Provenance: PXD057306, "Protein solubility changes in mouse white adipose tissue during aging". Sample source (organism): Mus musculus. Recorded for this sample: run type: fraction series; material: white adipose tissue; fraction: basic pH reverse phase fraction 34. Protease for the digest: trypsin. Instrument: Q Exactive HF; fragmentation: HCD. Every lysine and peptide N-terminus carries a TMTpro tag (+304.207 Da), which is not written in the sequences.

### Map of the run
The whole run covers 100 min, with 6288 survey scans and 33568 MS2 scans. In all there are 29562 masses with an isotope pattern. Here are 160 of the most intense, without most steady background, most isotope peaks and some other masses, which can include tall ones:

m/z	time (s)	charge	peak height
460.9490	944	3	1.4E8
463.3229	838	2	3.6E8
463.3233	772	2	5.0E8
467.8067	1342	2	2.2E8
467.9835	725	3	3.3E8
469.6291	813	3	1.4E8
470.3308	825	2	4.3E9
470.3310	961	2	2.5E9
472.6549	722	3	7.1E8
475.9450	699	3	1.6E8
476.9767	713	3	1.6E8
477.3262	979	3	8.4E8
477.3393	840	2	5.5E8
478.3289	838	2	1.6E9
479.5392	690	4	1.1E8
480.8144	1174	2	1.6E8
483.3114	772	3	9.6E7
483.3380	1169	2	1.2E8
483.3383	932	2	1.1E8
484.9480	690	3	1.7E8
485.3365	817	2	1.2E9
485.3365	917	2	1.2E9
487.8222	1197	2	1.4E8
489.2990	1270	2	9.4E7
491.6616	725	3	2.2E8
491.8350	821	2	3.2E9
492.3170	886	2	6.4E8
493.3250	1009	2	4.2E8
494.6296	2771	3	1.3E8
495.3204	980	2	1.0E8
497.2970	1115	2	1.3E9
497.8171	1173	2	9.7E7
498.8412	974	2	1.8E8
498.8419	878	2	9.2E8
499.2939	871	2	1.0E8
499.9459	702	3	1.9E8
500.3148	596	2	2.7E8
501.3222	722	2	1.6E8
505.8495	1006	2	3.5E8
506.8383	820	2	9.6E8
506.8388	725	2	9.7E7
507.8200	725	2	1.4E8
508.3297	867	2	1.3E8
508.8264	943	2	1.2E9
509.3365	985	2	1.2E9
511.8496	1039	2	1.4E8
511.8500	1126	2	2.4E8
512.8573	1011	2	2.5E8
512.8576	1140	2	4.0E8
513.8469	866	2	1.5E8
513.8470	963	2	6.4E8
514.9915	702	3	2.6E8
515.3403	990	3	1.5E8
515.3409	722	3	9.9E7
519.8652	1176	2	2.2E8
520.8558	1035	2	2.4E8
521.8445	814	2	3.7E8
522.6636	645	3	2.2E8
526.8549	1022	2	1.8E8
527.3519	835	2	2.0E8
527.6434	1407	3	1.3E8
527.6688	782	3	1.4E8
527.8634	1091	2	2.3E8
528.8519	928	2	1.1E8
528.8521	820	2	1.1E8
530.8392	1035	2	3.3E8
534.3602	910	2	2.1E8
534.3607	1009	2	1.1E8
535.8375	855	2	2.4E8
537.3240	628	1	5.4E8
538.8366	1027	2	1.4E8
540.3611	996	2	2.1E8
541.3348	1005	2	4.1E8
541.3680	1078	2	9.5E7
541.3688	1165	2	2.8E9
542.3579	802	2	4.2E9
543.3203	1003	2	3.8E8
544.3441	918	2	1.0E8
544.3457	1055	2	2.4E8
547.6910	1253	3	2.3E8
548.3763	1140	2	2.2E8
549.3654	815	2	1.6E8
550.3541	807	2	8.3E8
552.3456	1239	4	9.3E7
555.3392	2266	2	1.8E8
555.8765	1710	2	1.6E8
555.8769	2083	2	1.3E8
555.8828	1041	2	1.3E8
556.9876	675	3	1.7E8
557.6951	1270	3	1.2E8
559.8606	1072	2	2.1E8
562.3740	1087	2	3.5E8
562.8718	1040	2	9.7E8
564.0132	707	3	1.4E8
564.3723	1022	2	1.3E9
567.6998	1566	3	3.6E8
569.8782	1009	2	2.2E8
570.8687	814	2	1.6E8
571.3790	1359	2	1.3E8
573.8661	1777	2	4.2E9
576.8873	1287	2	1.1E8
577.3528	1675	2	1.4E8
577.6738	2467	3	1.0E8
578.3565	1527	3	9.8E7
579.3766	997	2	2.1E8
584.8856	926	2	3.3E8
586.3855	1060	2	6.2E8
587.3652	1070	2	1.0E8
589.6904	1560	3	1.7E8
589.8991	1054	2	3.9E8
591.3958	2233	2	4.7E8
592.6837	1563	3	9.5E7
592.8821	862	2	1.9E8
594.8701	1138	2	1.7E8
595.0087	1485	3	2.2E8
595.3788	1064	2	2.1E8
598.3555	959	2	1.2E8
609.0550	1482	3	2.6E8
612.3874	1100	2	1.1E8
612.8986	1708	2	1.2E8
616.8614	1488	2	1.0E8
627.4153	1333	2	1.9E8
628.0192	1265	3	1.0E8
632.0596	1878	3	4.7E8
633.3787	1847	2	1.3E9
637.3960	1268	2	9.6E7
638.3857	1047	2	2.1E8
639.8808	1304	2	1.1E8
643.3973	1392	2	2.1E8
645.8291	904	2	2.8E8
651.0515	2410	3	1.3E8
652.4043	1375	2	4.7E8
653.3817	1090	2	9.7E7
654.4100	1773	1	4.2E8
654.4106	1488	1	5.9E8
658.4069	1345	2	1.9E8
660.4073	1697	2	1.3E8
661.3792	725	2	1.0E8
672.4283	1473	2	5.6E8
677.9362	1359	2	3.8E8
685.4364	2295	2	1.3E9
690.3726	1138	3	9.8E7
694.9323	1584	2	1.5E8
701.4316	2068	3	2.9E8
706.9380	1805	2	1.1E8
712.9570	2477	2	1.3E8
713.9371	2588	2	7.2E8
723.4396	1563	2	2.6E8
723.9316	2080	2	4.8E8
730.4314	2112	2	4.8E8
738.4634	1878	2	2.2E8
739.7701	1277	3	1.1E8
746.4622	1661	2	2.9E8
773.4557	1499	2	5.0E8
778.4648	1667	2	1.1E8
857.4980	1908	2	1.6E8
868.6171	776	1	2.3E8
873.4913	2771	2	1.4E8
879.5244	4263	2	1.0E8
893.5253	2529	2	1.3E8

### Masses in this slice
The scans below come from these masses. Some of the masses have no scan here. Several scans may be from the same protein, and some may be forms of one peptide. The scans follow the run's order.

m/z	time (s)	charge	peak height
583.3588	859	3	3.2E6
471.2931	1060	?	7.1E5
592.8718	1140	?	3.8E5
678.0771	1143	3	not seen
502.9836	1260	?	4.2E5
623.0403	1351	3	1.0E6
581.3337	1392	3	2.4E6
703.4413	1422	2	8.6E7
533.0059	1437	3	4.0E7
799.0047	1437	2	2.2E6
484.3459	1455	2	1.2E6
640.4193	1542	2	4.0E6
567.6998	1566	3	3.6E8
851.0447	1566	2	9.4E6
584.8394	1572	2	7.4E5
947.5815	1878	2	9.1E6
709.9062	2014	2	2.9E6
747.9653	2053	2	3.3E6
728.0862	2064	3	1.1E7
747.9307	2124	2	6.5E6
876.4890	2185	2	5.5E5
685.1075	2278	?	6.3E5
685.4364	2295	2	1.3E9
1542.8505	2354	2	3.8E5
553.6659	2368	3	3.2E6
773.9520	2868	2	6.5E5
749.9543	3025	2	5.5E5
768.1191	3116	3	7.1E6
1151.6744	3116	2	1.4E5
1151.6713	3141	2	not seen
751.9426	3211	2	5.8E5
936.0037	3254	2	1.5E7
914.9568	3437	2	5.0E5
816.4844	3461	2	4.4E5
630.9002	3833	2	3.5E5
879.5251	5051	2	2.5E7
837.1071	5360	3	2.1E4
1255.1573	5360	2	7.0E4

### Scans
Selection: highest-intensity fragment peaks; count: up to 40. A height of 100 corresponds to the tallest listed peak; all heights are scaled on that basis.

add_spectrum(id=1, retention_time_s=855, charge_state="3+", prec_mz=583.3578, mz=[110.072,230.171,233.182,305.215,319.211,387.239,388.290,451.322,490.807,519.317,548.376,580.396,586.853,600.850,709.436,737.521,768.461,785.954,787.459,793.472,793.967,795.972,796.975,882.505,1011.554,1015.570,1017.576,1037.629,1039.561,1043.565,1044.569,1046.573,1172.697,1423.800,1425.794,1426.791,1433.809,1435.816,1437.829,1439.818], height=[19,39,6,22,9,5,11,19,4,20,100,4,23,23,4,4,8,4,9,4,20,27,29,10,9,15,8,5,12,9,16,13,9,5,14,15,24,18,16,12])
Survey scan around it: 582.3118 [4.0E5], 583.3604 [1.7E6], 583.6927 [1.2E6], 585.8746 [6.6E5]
Annotated peaks: y1 +K at 451.322; y2 +P at 548.376; y4 +GY at 768.461; y5 +N at 882.505; y6 +E at 1011.554; b1 +K at 737.521; b3++ +EN at 490.807; b4 +G at 1037.629; b4++ at 519.317; b5++ +Y at 600.850; whole tag at 305.215
Sequence: KENGYPK, 0.99

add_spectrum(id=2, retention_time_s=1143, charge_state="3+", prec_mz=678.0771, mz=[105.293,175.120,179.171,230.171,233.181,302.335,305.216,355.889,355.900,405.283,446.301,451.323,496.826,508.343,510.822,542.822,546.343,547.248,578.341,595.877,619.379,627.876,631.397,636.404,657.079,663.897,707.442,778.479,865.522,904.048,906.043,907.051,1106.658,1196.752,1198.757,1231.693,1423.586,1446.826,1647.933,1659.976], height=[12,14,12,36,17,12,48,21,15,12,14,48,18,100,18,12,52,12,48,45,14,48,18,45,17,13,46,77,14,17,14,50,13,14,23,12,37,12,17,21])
Annotated peaks: y1 +K at 451.323; y2 +G at 508.343; y3 +Q at 636.404; y4 +A at 707.442; y5 +A at 778.479; b4++ at 542.822; b5++ +A at 578.341; b6++ +V at 627.876; y3-NH3 at 619.379; whole tag at 305.216
Sequence: KAM[+15.9949]EAVAAQGK, 0.98

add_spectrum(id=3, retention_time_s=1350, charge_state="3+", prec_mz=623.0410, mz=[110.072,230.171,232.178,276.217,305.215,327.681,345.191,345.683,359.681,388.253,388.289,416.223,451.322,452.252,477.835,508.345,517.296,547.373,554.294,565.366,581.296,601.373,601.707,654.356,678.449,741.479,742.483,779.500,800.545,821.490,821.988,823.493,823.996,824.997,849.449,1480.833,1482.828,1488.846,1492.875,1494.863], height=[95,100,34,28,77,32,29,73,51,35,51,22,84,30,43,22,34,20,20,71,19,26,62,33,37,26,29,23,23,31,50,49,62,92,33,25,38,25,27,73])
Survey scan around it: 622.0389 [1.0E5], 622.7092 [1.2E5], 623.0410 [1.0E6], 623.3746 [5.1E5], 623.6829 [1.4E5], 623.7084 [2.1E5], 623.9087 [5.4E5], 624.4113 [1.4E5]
Annotated peaks: y1 +K at 451.322; y3++ +AK at 477.835; b1 +M[+15.9949] at 452.252; precursor-CH4SO+++ at 601.707; whole tag at 305.215
Sequence: M[+15.9949]AQFDAKK, 0.90

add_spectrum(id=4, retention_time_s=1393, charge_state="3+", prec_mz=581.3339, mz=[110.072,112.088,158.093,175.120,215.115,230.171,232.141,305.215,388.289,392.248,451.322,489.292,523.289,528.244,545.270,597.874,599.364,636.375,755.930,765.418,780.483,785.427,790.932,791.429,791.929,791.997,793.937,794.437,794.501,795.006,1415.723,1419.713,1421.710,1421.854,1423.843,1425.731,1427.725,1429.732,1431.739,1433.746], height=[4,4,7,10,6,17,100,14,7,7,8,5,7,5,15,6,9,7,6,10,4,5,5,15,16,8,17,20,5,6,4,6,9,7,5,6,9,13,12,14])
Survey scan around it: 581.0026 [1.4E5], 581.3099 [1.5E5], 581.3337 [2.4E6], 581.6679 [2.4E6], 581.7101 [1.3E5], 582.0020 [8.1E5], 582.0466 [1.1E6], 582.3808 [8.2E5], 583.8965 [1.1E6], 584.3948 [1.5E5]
Annotated peaks: y1 +R at 175.120; y2 +G at 232.141; y5 +PTD at 545.270; y6++ +K at 489.292; b1 +S at 392.248; b2 +M at 523.289; b3 +L at 636.375; b4 +E at 765.418; b5++ +K at 599.364; b8++ +PTD at 755.930; y1-NH3 at 158.093; y2-NH3 at 215.115; y5-NH3 at 528.244; immonium R-NH3 at 112.088; whole tag at 305.215
Sequence: SMLEKPTDGR, 0.99

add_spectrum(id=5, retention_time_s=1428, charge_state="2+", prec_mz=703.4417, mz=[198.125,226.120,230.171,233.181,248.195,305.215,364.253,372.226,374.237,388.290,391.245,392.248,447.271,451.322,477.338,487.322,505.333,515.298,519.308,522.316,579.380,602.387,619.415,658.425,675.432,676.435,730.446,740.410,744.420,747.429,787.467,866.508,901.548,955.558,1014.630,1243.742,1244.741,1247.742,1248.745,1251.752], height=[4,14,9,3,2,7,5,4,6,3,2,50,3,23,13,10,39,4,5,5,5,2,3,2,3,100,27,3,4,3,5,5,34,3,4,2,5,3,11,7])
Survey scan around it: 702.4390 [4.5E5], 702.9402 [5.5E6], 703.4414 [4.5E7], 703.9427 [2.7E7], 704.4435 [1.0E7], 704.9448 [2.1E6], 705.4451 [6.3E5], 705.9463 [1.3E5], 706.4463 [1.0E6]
Annotated peaks: y1 +K at 451.322; y2 +Q at 579.380; y3 +P at 676.435; y5 +PQ at 901.548; y6 +L at 1014.630; b1 +S at 392.248; b2 +L at 505.333; b3 +P at 602.387; b4 +Q at 730.446; b6 +PQ at 955.558; y3-H2O at 658.425; y4-NH3 at 787.467; b2-H2O at 487.322; a1 at 364.253; a2 at 477.338; int. PQ-CO at 198.125; int. PQ at 226.120; whole tag at 305.215
Sequence: SLPQPQK, 0.99

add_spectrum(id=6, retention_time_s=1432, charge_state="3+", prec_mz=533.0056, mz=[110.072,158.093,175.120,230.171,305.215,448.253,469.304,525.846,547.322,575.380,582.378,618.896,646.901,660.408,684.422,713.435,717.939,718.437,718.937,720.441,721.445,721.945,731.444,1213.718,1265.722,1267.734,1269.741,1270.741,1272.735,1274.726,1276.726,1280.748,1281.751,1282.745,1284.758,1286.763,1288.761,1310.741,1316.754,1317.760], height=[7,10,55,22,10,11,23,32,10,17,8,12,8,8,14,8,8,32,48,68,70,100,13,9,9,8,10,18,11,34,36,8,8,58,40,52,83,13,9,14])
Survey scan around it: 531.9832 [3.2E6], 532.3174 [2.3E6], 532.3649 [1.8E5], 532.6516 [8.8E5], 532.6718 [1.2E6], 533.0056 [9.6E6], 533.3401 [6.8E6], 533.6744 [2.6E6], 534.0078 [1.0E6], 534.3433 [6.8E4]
Annotated peaks: y1 +R at 175.120; y4 +SSV at 448.253; y5 +V at 547.322; y6 +L at 660.408; y7 +A at 731.444; y8++ +K at 582.378; b3++ +EKA at 469.304; b4++ +L at 525.846; b5++ +V at 575.380; b6++ +S at 618.896; y1-NH3 at 158.093; y7-H2O at 713.435; whole tag at 305.215
Sequence: EKALVSSVR, 0.99

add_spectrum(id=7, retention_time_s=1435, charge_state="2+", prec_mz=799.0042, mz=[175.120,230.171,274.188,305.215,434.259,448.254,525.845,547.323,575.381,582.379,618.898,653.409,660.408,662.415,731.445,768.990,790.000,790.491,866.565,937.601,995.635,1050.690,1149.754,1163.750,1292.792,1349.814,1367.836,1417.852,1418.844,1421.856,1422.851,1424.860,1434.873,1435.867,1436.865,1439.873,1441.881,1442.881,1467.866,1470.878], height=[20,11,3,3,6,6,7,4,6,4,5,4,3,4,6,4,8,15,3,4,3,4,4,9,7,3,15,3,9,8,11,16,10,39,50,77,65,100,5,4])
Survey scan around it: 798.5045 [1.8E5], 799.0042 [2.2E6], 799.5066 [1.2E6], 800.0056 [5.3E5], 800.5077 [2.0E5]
Same neutral mass as scan 6, at another charge and at about the same time. Shared peaks include scan 6's b5++, b6++, y1, y4, y5, y6, y7 and y8++.
Annotated peaks: y1 +R at 175.120; y2 +V at 274.188; y4 +SS at 448.254; y5 +V at 547.323; y6 +L at 660.408; y7 +A at 731.445; y8 +K at 1163.750; y8++ at 582.379; b1 +E at 434.259; b2 +K at 866.565; b3 +A at 937.601; b4 +L at 1050.690; b4++ at 525.845; b5 +V at 1149.754; b5++ at 575.381; b6++ +S at 618.898; b7++ +S at 662.415; b7-H2O++ at 653.409; precursor-H2O++ at 790.000; precursor-NH3++ at 790.491; whole tag at 305.215
Sequence: EKALVSSVR, 0.99

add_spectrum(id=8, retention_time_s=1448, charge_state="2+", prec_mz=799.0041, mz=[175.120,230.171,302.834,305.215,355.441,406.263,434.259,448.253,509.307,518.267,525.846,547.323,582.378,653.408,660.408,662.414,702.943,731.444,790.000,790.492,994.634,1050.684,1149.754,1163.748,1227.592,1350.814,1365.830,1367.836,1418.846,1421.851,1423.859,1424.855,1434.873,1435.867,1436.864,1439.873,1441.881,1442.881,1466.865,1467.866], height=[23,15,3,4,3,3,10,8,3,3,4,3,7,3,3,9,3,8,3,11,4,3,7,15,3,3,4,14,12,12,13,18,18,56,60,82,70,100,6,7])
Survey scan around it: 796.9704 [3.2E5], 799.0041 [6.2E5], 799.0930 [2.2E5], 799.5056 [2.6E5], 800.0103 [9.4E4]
The same precursor as scan 7 and at about the same time. The peaks in common include scan 7's b7++, y1, y4, y5, y6, y7, y8 and y8++.
Annotated peaks: y1 +R at 175.120; y4 +SSV at 448.253; y5 +V at 547.323; y6 +L at 660.408; y7 +A at 731.444; y8 +K at 1163.748; y8++ at 582.378; b1 +E at 434.259; b4 +KAL at 1050.684; b4++ at 525.846; b5 +V at 1149.754; b7++ +SS at 662.414; b7-H2O++ at 653.408; b8-H2O++ at 702.943; a1 at 406.263; precursor-H2O++ at 790.000; precursor-NH3++ at 790.492; whole tag at 305.215
Sequence: EKALVSSVR, 0.99

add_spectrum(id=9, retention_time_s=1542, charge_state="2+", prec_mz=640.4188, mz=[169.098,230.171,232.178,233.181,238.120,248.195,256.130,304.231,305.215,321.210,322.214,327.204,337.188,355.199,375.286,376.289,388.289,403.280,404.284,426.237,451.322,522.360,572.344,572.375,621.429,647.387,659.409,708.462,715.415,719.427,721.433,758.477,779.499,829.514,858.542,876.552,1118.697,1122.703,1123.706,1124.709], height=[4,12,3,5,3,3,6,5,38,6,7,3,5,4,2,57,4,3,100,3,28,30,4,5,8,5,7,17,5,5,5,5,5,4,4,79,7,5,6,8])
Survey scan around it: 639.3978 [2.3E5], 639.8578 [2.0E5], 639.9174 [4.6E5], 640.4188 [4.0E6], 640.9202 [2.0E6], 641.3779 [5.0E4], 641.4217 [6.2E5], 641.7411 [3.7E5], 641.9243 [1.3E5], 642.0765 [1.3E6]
Annotated peaks: y1 +K at 451.322; y2 +A at 522.360; y3 +V at 621.429; y4 +S at 708.462; y5 +A at 779.499; y6 +P at 876.552; b1 +V at 404.284; b3 +PA at 572.375; b4 +S at 659.409; b5 +V at 758.477; b6 +A at 829.514; y6-H2O at 858.542; a1 at 376.289; int. PA at 169.098; int. PAS-H2O at 238.120; int. PAS at 256.130; int. PASV at 355.199; int. PASVA at 426.237; whole tag at 305.215
Sequence: VPASVAK, 0.99

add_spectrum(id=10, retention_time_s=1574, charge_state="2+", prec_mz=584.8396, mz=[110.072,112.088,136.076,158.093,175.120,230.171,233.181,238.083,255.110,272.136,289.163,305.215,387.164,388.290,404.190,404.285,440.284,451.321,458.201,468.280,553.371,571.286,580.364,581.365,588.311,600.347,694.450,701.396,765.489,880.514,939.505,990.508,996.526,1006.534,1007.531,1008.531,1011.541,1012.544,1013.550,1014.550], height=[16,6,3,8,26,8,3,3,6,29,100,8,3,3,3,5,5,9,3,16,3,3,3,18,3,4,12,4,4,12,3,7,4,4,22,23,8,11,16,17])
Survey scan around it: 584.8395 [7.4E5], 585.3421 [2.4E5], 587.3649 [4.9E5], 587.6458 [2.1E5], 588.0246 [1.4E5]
Annotated peaks: y1 +R at 175.120; y2 +N at 289.163; y3 +D at 404.190; y5 +LA at 588.311; y6 +L at 701.396; b1 +Y at 468.280; b2 +L at 581.365; b3 +L at 694.450; b4 +A at 765.489; b5 +D at 880.514; y1-NH3 at 158.093; y2-NH3 at 272.136; y3-NH3 at 387.164; y4-NH3 at 458.201; y5-NH3 at 571.286; a1 at 440.284; a2 at 553.371; immonium R-NH3 at 112.088; immonium Y at 136.076; whole tag at 305.215
Sequence: YLLADNR, 0.99

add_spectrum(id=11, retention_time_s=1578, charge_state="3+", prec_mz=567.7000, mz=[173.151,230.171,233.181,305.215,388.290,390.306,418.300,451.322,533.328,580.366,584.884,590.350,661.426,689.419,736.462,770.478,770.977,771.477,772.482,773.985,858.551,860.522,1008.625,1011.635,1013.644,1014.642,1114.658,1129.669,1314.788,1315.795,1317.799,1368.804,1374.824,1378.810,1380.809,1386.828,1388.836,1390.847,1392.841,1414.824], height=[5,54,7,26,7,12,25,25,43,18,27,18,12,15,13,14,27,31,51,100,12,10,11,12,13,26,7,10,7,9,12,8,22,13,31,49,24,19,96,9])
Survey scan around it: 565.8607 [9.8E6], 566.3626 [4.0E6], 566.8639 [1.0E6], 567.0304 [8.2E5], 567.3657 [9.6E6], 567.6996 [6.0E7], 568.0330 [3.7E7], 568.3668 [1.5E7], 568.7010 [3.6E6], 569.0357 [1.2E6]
Annotated peaks: y1 +K at 451.322; y2 +E at 580.366; y5++ +GVK at 584.884; b1 +L at 418.300; b2 +D at 533.328; b3 +G at 590.350; b4 +V at 689.419; a1 at 390.306; a4 at 661.426; whole tag at 305.215
Sequence: LDGVKEK, 0.99

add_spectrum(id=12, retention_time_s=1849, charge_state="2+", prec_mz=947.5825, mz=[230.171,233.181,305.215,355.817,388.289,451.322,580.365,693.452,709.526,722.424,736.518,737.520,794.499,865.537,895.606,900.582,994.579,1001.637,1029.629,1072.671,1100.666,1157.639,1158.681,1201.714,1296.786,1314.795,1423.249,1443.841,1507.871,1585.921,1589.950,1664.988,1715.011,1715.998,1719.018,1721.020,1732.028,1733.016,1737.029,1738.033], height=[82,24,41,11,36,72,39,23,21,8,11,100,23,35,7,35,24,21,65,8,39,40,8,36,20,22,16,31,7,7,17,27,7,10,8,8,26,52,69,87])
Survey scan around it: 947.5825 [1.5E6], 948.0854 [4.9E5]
Annotated peaks: y1 +K at 451.322; y2 +E at 580.365; y3 +L at 693.452; y4 +T at 794.499; y5 +A at 865.537; y6 +E at 994.579; y7 +Y at 1157.639; b1 +K at 737.520; b2 +Y at 900.582; b3 +E at 1029.629; b4 +A at 1100.666; b5 +T at 1201.714; b6 +L at 1314.795; b7 +E at 1443.841; b7++ at 722.424; b6-H2O at 1296.786; a1 at 709.526; a3 at 1001.637; a4 at 1072.671; whole tag at 305.215
Sequence: KYEATLEK, 0.99

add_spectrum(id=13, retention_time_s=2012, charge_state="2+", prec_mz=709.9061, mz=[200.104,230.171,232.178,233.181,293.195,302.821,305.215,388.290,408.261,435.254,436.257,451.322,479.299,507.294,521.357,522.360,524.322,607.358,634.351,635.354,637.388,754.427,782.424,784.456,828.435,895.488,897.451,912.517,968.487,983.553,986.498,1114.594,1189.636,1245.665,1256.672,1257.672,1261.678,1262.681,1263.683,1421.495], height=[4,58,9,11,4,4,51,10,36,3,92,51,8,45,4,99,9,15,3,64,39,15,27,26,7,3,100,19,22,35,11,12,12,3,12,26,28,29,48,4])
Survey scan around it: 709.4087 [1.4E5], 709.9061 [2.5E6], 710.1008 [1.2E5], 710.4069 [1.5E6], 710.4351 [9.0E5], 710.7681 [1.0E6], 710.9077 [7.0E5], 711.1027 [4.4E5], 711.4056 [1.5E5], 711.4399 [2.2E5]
Annotated peaks: y1 +K at 451.322; y2 +A at 522.360; y3 +D at 637.388; y4 +F at 784.456; y5 +Q at 912.517; y6 +A at 983.553; b1 +M at 436.257; b2 +A at 507.294; b3 +Q at 635.354; b4 +F at 782.424; b5 +D at 897.451; b6 +A at 968.487; y5-NH3 at 895.488; a1 at 408.261; a2 at 479.299; a3 at 607.358; a4 at 754.427; int. AQ at 200.104; whole tag at 305.215
Sequence: MAQFDAK, 0.99

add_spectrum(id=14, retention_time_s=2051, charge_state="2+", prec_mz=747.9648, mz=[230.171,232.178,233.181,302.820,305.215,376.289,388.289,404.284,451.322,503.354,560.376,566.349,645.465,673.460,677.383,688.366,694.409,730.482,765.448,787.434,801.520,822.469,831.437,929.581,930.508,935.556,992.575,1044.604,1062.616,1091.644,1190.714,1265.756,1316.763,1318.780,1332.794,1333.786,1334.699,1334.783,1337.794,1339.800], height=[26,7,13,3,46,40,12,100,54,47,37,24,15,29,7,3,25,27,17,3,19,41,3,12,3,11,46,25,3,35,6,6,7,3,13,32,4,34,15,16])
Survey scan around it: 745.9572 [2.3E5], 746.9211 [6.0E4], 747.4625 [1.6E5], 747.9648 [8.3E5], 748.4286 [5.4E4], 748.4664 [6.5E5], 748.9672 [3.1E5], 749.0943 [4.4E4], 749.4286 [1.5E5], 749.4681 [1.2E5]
Annotated peaks: y1 +K at 451.322; y2 +D at 566.349; y3 +Q at 694.409; y4 +A at 765.448; y5 +G at 822.469; y6 +L at 935.556; y7 +G at 992.575; y8 +V at 1091.644; b1 +V at 404.284; b2 +V at 503.354; b3 +G at 560.376; b4 +L at 673.460; b5 +G at 730.482; b6 +A at 801.520; b7 +Q at 929.581; b8 +D at 1044.604; y3-NH3 at 677.383; a1 at 376.289; a4 at 645.465; whole tag at 305.215
Sequence: VVGLGAQDK, 0.99

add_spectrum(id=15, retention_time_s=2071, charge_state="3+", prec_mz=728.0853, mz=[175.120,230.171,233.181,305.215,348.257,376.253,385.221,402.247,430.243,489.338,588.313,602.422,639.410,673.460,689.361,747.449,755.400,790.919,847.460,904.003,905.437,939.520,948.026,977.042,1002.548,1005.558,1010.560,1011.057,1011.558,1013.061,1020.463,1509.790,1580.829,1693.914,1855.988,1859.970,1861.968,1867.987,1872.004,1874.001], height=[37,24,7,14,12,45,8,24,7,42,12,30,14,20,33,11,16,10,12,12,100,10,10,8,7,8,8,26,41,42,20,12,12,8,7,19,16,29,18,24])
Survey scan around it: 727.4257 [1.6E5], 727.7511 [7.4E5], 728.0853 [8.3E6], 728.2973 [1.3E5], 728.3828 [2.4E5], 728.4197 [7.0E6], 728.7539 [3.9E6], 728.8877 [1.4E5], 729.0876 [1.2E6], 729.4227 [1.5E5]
Annotated peaks: y1 +R at 175.120; y3 +NI at 402.247; y5 +GE at 588.313; y6 +T at 689.361; y8 +SE at 905.437; y9 +D at 1020.463; y11 +GK at 1509.790; y11++ at 755.400; y12 +A at 1580.829; y12++ at 790.919; y13 +L at 1693.914; y13++ at 847.460; y14++ +L at 904.003; b1 +A at 376.253; b2 +L at 489.338; b3 +L at 602.422; b4 +A at 673.460; b7++ +GKD at 639.410; b9++ +SE at 747.449; b13++ at 948.026; y3-NH3 at 385.221; b13-NH3++ at 939.520; a1 at 348.257; whole tag at 305.215
Sequence: ALLAGKDSETGENIR, 0.99

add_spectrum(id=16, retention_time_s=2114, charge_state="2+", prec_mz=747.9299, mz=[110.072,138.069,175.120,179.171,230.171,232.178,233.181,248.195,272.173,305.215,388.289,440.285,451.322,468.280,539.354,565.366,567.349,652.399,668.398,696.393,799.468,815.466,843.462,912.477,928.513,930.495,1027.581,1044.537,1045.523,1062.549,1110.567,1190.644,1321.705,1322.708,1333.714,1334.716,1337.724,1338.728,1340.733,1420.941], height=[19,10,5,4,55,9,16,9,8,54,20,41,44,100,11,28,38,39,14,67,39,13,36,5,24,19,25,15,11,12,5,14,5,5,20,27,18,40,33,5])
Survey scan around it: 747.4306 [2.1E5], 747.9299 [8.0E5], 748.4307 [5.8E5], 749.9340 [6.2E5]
Annotated peaks: y1 +K at 451.322; y2 +N at 565.366; y3 +S at 652.399; y4 +F at 799.468; y5 +E at 928.513; y6 +V at 1027.581; b1 +Y at 468.280; b2 +V at 567.349; b3 +E at 696.393; b4 +F at 843.462; b5 +S at 930.495; b6 +N at 1044.537; b5-H2O at 912.477; a1 at 440.285; a2 at 539.354; a3 at 668.398; a4 at 815.466; whole tag at 305.215
Sequence: YVEFSNK, 0.99

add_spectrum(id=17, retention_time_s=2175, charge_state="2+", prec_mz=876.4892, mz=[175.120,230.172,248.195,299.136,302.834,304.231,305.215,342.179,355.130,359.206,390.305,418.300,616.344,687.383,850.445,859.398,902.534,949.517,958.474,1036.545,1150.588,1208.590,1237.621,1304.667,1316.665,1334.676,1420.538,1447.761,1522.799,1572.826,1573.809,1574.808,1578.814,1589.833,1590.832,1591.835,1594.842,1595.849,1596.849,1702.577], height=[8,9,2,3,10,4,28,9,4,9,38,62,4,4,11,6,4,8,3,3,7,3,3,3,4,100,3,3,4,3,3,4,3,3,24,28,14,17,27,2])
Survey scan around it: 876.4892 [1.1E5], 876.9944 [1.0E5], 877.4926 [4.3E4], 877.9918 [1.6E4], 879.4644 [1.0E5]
Annotated peaks: y1 +R at 175.120; y3 +PS at 359.206; y6 +GTV at 616.344; y7 +A at 687.383; y8 +Y at 850.445; y9 +V at 949.517; y10 +S at 1036.545; y11 +N at 1150.588; y12 +S at 1237.621; y13 +P at 1334.676; b1 +L at 418.300; b6 at 902.534; y3-NH3 at 342.179; y13-H2O at 1316.665; a1 at 390.305; int. PSN at 299.136; whole tag at 305.215
Sequence: LPSNSVYAGTVPSR, 0.99

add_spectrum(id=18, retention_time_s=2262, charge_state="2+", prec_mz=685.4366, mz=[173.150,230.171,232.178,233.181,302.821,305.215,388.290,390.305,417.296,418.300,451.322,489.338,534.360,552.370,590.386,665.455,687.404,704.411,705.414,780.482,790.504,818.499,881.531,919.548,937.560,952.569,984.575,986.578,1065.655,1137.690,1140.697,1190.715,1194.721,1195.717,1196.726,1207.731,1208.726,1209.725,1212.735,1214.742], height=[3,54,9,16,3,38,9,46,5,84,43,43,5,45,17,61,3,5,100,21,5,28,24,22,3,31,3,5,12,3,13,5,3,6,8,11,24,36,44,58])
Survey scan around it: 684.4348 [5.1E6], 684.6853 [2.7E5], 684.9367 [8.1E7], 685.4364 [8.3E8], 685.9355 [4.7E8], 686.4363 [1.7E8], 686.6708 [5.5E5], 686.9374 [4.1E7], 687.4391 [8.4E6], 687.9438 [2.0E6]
Annotated peaks: y1 +K at 451.322; y2 +T at 552.370; y3 +L at 665.455; y4 +D at 780.482; y5 +T at 881.531; y6 +A at 952.569; b1 +L at 418.300; b2 +A at 489.338; b3 +T at 590.386; b4 +D at 705.414; b5 +L at 818.499; b6 +T at 919.548; y2-H2O at 534.360; b4-H2O at 687.404; a1 at 390.305; a5 at 790.504; whole tag at 305.215
Sequence: LATDLTK, 0.99

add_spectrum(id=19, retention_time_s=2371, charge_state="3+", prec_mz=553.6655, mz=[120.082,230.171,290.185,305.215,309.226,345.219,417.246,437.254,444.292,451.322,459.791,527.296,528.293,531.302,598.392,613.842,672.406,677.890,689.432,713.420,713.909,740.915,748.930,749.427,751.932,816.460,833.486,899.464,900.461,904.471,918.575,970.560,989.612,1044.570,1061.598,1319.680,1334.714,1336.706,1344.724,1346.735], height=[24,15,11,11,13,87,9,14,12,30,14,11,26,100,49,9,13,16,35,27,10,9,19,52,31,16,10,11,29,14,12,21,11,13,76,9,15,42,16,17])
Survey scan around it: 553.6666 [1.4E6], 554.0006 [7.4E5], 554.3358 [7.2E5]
Annotated peaks: y1 +K at 451.322; y2 +F at 598.392; y3 +D at 713.420; y6 +GSL at 970.560; b3 +RID at 689.432; b3++ at 345.219; b5 +GS at 833.486; b5++ at 417.246; b7 +LD at 1061.598; b7++ at 531.302; b3-NH3 at 672.406; b5-NH3 at 816.460; b7-NH3 at 1044.570; immonium F at 120.082; whole tag at 305.215
Sequence: RIDGSLDFK, 0.99

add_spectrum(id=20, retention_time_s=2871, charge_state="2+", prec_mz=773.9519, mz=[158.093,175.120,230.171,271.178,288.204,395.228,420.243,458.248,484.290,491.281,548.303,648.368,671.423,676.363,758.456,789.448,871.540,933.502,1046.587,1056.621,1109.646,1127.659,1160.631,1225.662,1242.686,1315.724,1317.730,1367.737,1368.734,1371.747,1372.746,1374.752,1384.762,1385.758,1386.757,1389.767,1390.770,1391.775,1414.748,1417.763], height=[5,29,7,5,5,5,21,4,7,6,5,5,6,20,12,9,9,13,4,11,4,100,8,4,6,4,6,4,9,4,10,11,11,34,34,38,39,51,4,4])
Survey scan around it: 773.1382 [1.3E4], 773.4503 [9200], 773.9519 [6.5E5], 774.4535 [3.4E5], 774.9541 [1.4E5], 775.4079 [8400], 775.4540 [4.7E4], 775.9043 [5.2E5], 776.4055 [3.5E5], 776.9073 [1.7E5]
Annotated peaks: y1 +R at 175.120; y2 +L at 288.204; y6 at 671.423; y7 +S at 758.456; y8 +I at 871.540; y10 +GQ at 1056.621; y11 +A at 1127.659; b1 +D at 420.243; b2 +A at 491.281; b3 +G at 548.303; b4 +Q at 676.363; b5 +I at 789.448; b7 +SG at 933.502; b8 +L at 1046.587; b9 +N at 1160.631; y1-NH3 at 158.093; y2-NH3 at 271.178; y4-NH3 at 484.290; y11-H2O at 1109.646; a4 at 648.368
Sequence: DAGQISGLNVLR, 0.99

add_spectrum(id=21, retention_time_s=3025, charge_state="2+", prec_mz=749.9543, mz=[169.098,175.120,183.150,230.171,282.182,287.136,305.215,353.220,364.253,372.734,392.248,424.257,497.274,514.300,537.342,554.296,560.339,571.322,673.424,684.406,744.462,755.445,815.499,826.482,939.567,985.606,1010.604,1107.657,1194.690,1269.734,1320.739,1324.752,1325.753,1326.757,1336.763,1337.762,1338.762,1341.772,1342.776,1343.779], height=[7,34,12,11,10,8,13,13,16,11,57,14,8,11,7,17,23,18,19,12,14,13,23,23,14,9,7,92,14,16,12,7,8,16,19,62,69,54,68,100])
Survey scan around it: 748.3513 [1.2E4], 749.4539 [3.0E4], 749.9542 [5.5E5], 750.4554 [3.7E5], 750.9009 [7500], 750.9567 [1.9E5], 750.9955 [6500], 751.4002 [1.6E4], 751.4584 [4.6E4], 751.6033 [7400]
Annotated peaks: y1 +R at 175.120; y4 +PIE at 514.300; y5 +G at 571.322; y6 +L at 684.406; y7 +A at 755.445; y8 +A at 826.482; y9 +I at 939.567; y10 +A at 1010.604; y11 +P at 1107.657; b1 +S at 392.248; b3 +PA at 560.339; b4 +I at 673.424; b5 +A at 744.462; b6 +A at 815.499; b8 +LG at 985.606; y2-NH3 at 287.136; y4-NH3 at 497.274; y5-NH3 at 554.296; a1 at 364.253; int. PA at 169.098; int. PAI at 282.182; int. PAIA at 353.220; int. PAIAA at 424.257; int. PAIAAL at 537.342; whole tag at 305.215
Sequence: SPAIAALGPIER, 0.99

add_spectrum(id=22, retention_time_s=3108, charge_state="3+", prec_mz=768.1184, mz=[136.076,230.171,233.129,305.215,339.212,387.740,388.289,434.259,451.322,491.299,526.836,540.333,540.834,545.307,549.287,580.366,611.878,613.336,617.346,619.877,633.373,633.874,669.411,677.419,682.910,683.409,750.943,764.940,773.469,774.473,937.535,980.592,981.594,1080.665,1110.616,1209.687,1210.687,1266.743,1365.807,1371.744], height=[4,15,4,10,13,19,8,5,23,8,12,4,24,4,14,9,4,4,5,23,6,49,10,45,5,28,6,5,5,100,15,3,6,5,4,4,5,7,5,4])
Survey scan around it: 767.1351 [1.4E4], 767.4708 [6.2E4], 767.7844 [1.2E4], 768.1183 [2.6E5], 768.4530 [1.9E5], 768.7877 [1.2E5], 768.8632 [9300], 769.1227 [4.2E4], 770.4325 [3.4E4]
Annotated peaks: y1 +K at 451.322; y2 +E at 580.366; y3 +P at 677.419; y3++ at 339.212; y4 +P at 774.473; y4++ at 387.740; y5 +Y at 937.535; b1 +E at 434.259; b2 +D at 549.287; b3 +K at 981.594; b3++ at 491.299; b4 +V at 1080.665; b4++ at 540.834; b5 +W at 1266.743; b5++ at 633.874; b6 +V at 1365.807; b6++ at 683.409; b7++ +Y at 764.940; immonium Y at 136.076; whole tag at 305.215
Sequence: EDKVWVYPPEK, 0.99

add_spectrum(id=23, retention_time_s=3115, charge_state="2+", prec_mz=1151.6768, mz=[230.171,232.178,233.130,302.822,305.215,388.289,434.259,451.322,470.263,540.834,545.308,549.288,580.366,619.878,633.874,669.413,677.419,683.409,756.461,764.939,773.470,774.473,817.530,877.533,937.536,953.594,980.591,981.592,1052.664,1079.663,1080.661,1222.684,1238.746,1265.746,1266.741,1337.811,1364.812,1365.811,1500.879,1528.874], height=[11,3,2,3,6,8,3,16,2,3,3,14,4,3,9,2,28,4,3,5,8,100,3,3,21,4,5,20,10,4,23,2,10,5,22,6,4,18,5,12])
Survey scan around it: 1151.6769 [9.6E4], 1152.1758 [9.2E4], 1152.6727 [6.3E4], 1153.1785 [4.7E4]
The same neutral mass as scan 22, in a different charge state and at about the same time. Recurring here: scan 22's b6, b6++, b7++, y1, y2, y3, y4 and y5.
Annotated peaks: y1 +K at 451.322; y2 +E at 580.366; y3 +P at 677.419; y4 +P at 774.473; y5 +Y at 937.536; y7 +WV at 1222.684; y9++ +KV at 877.533; b1 +E at 434.259; b2 +D at 549.288; b3 +K at 981.592; b4 +V at 1080.661; b5 +W at 1266.741; b5++ at 633.874; b6 +V at 1365.811; b6++ at 683.409; b7 +Y at 1528.874; b7++ at 764.939; y4-H2O at 756.461; a3 at 953.594; a4 at 1052.664; a5 at 1238.746; a6 at 1337.811; a7 at 1500.879; int. KVWV at 817.530; whole tag at 305.215
Sequence: EDKVWVYPPEK, 0.99

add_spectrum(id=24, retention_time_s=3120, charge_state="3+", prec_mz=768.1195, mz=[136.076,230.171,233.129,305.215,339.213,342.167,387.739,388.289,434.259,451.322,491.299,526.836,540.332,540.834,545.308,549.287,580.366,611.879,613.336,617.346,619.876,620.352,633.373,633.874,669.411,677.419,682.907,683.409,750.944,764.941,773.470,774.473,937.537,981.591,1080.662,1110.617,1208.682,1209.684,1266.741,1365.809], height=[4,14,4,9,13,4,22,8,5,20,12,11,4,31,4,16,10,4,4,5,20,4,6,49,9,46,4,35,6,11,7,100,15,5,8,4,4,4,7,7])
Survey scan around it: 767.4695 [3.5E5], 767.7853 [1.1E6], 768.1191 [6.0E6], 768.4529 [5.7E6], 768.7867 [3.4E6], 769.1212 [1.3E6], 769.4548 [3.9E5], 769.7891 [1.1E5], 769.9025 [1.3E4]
Same neutral mass as scan 23, at another charge and at about the same time. The peaks in common include that scan's b6, b6++, b7++, y1, y2, y3, y4 and y5.
Annotated peaks: y1 +K at 451.322; y2 +E at 580.366; y3 +P at 677.419; y3++ at 339.213; y4 +P at 774.473; y4++ at 387.739; y5 +Y at 937.537; b1 +E at 434.259; b2 +D at 549.287; b3 +K at 981.591; b3++ at 491.299; b4 +V at 1080.662; b4++ at 540.834; b5 +W at 1266.741; b5++ at 633.874; b6 +V at 1365.809; b6++ at 683.409; b7++ +Y at 764.941; immonium Y at 136.076; whole tag at 305.215
Sequence: EDKVWVYPPEK, 0.99

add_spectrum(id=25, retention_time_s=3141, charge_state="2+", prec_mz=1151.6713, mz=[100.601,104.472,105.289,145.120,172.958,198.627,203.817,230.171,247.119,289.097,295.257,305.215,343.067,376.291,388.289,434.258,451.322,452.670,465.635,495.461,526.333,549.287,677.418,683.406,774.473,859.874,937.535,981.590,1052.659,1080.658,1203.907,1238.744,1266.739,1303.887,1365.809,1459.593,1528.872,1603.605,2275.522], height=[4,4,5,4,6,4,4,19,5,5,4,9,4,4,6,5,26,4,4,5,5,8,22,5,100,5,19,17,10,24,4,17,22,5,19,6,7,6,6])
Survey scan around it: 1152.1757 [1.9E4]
Same neutral mass as scan 22, in a different charge state. Shared peaks include that scan's b4, b5, b6, b6++, y1, y3, y4 and y5.
Annotated peaks: y1 +K at 451.322; y3 +PE at 677.418; y4 +P at 774.473; y5 +Y at 937.535; b1 +E at 434.258; b2 +D at 549.287; b3 +K at 981.590; b4 +V at 1080.658; b5 +W at 1266.739; b6 +V at 1365.809; b6++ at 683.406; b7 +Y at 1528.872; a4 at 1052.659; a5 at 1238.744; whole tag at 305.215
Sequence: EDKVWVYPPEK, 0.99

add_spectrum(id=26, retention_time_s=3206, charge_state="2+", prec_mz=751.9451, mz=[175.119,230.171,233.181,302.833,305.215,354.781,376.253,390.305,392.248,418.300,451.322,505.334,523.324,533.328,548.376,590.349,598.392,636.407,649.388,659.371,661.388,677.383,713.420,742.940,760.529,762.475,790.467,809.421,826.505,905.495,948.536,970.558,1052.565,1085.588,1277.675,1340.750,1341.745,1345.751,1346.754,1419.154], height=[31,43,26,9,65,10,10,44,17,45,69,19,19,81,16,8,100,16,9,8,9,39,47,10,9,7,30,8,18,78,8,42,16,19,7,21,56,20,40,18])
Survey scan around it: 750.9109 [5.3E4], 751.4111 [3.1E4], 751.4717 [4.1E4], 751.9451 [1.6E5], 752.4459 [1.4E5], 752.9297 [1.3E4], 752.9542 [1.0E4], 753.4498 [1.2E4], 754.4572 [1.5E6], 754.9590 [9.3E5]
Against scan 19, the neutral mass is about 156.10 Da lighter. Shared peaks include that scan's y1, y2, y3 and y6. Shifted by that mass: that scan's b3 to 533.328 (b2 here), b5 to 677.383 (b4 here), b7 to 905.495 (b6 here).
Annotated peaks: y1 +K at 451.322; y2 +F at 598.392; y3 +D at 713.420; y4 +L at 826.505; y6 +GS at 970.558; y7 +D at 1085.588; b1 +I at 418.300; b2 +D at 533.328; b3 +G at 590.349; b4 +S at 677.383; b5 +L at 790.467; b6 +D at 905.495; b7 +F at 1052.565; b4-H2O at 659.371; a1 at 390.305; a2 at 505.334; a4 at 649.388; a5 at 762.475; precursor-H2O++ at 742.940; whole tag at 305.215
Sequence: IDGSLDFK, 0.99

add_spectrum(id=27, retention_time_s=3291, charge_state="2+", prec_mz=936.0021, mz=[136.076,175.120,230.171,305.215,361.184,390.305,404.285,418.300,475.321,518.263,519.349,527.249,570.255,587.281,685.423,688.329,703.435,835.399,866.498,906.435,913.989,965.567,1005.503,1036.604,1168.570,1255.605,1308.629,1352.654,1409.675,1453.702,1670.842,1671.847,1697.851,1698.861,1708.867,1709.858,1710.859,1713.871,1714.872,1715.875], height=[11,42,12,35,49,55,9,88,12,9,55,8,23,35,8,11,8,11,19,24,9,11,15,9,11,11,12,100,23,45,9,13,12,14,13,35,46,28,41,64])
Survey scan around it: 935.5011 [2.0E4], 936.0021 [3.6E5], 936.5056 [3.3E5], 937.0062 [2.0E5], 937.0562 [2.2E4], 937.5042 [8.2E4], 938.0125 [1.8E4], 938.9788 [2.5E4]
Annotated peaks: y1 +R at 175.120; y3 +GE at 361.184; y5 +PE at 587.281; y6 +T at 688.329; y7 +F at 835.399; y8 +A at 906.435; y9 +V at 1005.503; y10 +Y at 1168.570; y11 +S at 1255.605; y12 +P at 1352.654; y13 +T at 1453.702; b1 +I at 418.300; b2 +T at 519.349; b4 +PS at 703.435; b5 +Y at 866.498; b6 +V at 965.567; b7 +A at 1036.604; y5-NH3 at 570.255; b4-H2O at 685.423; a1 at 390.305; int. PSYVA at 518.263; immonium Y at 136.076; whole tag at 305.215
Sequence: ITPSYVAFTPEGER, 0.99

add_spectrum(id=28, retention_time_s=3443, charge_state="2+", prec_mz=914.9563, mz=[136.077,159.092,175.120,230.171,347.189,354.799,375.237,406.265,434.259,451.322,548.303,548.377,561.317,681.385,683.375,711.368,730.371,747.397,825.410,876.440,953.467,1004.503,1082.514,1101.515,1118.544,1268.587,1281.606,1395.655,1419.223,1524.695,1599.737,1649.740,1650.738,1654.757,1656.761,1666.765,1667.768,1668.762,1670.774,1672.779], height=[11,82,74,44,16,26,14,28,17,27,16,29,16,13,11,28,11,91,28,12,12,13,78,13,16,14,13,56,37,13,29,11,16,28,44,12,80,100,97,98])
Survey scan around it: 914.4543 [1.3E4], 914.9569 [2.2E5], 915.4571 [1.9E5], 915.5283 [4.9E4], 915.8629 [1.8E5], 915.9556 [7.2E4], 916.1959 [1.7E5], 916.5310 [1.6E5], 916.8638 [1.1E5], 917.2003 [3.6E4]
Annotated peaks: y1 +R at 175.120; y3 +SL at 375.237; y4 +W at 561.317; y5 +W at 747.397; y6 +E at 876.440; y7 +Q at 1004.503; y8 +N at 1118.544; y9 +Y at 1281.606; y10 +N at 1395.655; b1 +E at 434.259; b2 +N at 548.303; b3 +Y at 711.368; b4 +N at 825.410; b5 +Q at 953.467; b6 +E at 1082.514; b7 +W at 1268.587; y5-NH3 at 730.371; y8-NH3 at 1101.515; a1 at 406.265; a3 at 683.375; immonium Y at 136.077; immonium W at 159.092
Sequence: ENYNQEWWSLR, 0.99

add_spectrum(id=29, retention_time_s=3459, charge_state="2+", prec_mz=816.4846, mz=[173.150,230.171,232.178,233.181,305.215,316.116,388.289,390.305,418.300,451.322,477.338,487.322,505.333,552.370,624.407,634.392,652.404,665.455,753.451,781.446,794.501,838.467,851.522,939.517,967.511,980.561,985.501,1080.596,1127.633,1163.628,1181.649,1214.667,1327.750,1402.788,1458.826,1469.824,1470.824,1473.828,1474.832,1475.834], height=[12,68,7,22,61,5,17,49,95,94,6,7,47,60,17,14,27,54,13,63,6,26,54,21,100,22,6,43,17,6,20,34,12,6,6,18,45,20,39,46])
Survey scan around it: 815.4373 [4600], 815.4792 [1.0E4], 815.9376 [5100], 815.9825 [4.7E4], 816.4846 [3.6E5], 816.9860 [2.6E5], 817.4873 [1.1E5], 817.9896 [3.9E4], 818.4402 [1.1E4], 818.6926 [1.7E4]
Annotated peaks: y1 +K at 451.322; y2 +T at 552.370; y3 +L at 665.455; y4 +E at 794.501; y5 +G at 851.522; y6 +E at 980.561; y7 +F at 1127.633; y8 +S at 1214.667; b1 +L at 418.300; b2 +S at 505.333; b3 +F at 652.404; b4 +E at 781.446; b5 +G at 838.467; b6 +E at 967.511; b7 +L at 1080.596; b8 +T at 1181.649; b2-H2O at 487.322; b3-H2O at 634.392; b8-H2O at 1163.628; a1 at 390.305; a2 at 477.338; a3 at 624.407; a4 at 753.451; a6 at 939.517; int. EGE at 316.116; whole tag at 305.215
Sequence: LSFEGELTK, 0.99

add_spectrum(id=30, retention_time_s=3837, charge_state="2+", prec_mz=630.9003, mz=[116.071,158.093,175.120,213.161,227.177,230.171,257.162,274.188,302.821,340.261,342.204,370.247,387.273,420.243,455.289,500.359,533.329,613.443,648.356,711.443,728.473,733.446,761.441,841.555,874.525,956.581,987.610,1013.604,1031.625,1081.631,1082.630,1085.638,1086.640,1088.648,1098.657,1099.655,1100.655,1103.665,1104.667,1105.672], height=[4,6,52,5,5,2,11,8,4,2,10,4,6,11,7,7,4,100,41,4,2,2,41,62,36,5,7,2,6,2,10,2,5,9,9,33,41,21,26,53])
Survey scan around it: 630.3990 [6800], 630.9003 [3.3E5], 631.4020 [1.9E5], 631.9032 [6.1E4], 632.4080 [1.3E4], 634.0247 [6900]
Annotated peaks: y1 +R at 175.120; y2 +V at 274.188; y3 +I at 387.273; y4 +L at 500.359; y5 +I at 613.443; y6 +D at 728.473; y7 +I at 841.555; b1 +D at 420.243; b2 +I at 533.329; b3 +D at 648.356; b4 +I at 761.441; b5 +L at 874.525; b6 +I at 987.610; y1-NH3 at 158.093; y2-NH3 at 257.162; y3-NH3 at 370.247; y6-NH3 at 711.443; a4 at 733.446; int. IV at 213.161; int. IL at 227.177; int. ILI at 340.261; int. IDI at 342.204; int. IDIL at 455.289
Sequence: DIDILIVR, 0.99

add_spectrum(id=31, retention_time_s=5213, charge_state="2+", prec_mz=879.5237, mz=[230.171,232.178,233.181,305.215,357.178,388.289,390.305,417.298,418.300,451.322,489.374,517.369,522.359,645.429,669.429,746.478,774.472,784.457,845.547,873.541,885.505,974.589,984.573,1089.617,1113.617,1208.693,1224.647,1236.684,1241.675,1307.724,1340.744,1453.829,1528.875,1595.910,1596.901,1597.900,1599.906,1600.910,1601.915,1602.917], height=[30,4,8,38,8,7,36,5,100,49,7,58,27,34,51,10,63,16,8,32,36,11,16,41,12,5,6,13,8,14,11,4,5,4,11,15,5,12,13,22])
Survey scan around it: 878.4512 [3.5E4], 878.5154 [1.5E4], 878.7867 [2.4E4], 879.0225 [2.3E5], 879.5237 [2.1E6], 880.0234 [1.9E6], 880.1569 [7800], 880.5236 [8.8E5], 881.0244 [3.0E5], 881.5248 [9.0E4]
Annotated peaks: y1 +K at 451.322; y2 +A at 522.359; y3 +F at 669.429; y4 +D at 784.457; y5 +T at 885.505; y6 +V at 984.573; y7 +E at 1113.617; y8 +Q at 1241.675; y9 +V at 1340.744; b1 +L at 418.300; b2 +V at 517.369; b3 +Q at 645.429; b4 +E at 774.472; b5 +V at 873.541; b6 +T at 974.589; b7 +D at 1089.617; b8 +F at 1236.684; b9 +A at 1307.724; y8-NH3 at 1224.647; a1 at 390.305; a2 at 489.374; a4 at 746.478; a5 at 845.547; a8 at 1208.693; int. VQE at 357.178; whole tag at 305.215
Sequence: LVQEVTDFAK, 0.99

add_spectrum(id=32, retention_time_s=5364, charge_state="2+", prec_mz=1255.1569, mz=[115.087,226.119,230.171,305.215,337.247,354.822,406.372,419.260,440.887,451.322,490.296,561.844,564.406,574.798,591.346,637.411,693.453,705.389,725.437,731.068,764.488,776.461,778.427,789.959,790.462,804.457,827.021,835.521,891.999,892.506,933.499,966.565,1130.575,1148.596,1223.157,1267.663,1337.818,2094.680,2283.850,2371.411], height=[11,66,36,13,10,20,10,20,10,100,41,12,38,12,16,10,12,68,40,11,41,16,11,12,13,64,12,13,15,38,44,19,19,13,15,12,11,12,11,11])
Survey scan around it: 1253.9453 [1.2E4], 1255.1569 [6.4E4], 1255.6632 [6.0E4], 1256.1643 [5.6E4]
Annotated peaks: y1 +K at 451.322; y2 +I at 564.406; y3 +E at 693.453; y4 +A at 764.488; y5 +A at 835.521; y6 +M at 966.565; b1 +N at 419.260; b2 +A at 490.296; b3 +T at 591.346; b4 +N at 705.389; b5 +V at 804.457; b6 +E at 933.499; b8 +QS at 1148.596; b8-H2O at 1130.575; a5 at 776.461; precursor-CH4SO++ at 1223.157; whole tag at 305.215
Sequence: NATNVEQSFM[+15.9949]TMAAEIK, 0.95

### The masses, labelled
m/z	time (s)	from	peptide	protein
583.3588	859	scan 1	KENGYPK	Hpx
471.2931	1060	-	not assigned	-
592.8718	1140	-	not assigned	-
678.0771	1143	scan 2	KAM[+15.9949]EAVAAQGK	Pgam1 (or a close relative)
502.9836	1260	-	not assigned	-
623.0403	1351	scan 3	M[+15.9949]AQFDAKK	Eef1g
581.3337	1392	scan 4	SMLEKPTDGR	Ace
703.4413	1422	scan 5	SLPQPQK	Hpx
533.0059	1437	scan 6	EKALVSSVR	Alb
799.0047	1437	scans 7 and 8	EKALVSSVR	Alb
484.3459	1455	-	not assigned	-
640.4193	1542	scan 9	VPASVAK	Mavs
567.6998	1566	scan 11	LDGVKEK	Alb
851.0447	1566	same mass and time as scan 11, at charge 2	LDGVKEK	Alb
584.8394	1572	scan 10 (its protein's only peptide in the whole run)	YLLADNR	Alg10b (rests on one peptide)
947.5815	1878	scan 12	KYEATLEK	Alb
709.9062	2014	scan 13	MAQFDAK	Eef1g
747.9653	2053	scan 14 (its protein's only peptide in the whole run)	VVGLGAQDK	Fcn1 (rests on one peptide)
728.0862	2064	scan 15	ALLAGKDSETGENIR	Hspa9
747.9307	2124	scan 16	YVEFSNK	Ace
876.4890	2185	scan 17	LPSNSVYAGTVPSR	Mavs
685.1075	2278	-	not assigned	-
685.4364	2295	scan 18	LATDLTK	Alb
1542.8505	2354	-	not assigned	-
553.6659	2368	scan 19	RIDGSLDFK	Fgg
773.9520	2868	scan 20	DAGQISGLNVLR	Hspa9
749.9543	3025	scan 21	SPAIAALGPIER	Pmpcb
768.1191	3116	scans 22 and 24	EDKVWVYPPEK	Hpx
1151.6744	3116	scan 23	EDKVWVYPPEK	Hpx
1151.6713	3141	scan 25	EDKVWVYPPEK	Hpx
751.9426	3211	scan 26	IDGSLDFK	Fgg
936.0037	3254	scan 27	ITPSYVAFTPEGER	Hspa5
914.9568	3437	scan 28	ENYNQEWWSLR	Ace
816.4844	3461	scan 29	LSFEGELTK	Serpinf1
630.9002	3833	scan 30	DIDILIVR	Idh3g
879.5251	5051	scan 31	LVQEVTDFAK	Alb
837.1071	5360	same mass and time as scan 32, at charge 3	NATNVEQSFM[+15.9949]TMAAEIK	Rab1a
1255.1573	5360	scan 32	NATNVEQSFM[+15.9949]TMAAEIK	Rab1a

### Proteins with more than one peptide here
- Scans 1, 5, 22, 23, 24 and 25: 3 peptides of Hemopexin (Hpx, Q91X72). These scans cover residues 112-129 and 445-451 of its 460 residues.
- Scans 3 and 13: 2 peptides of Elongation factor 1-gamma (Eef1g, Q9D8N0). These scans cover residues 213-220 of its 437 residues.
- Scans 4, 16 and 28: 3 peptides of Angiotensin-converting enzyme (Ace, P09470). These scans cover residues 351-360, 810-816 and 1089-1099 of its 1312 residues.
- Scans 6, 7, 8, 11, 12, 18 and 31: 5 peptides of Albumin (Alb, P07724). These scans cover residues 66-75, 206-219, 258-264 and 376-383 of its 608 residues.
- Scans 9 and 17: 2 peptides of Mitochondrial antiviral-signaling protein (Mavs, Q8VCF0). These scans cover residues 326-346 of its 503 residues.
- Scans 15 and 20: 2 peptides of Stress-70 protein, mitochondrial (Hspa9, P38647). These scans cover residues 207-218 and 620-634 of its 679 residues.
- Scans 19 and 26: 2 peptides of Fibrinogen gamma chain (Fgg, Q8VCM7). These scans cover residues 222-230 of its 436 residues.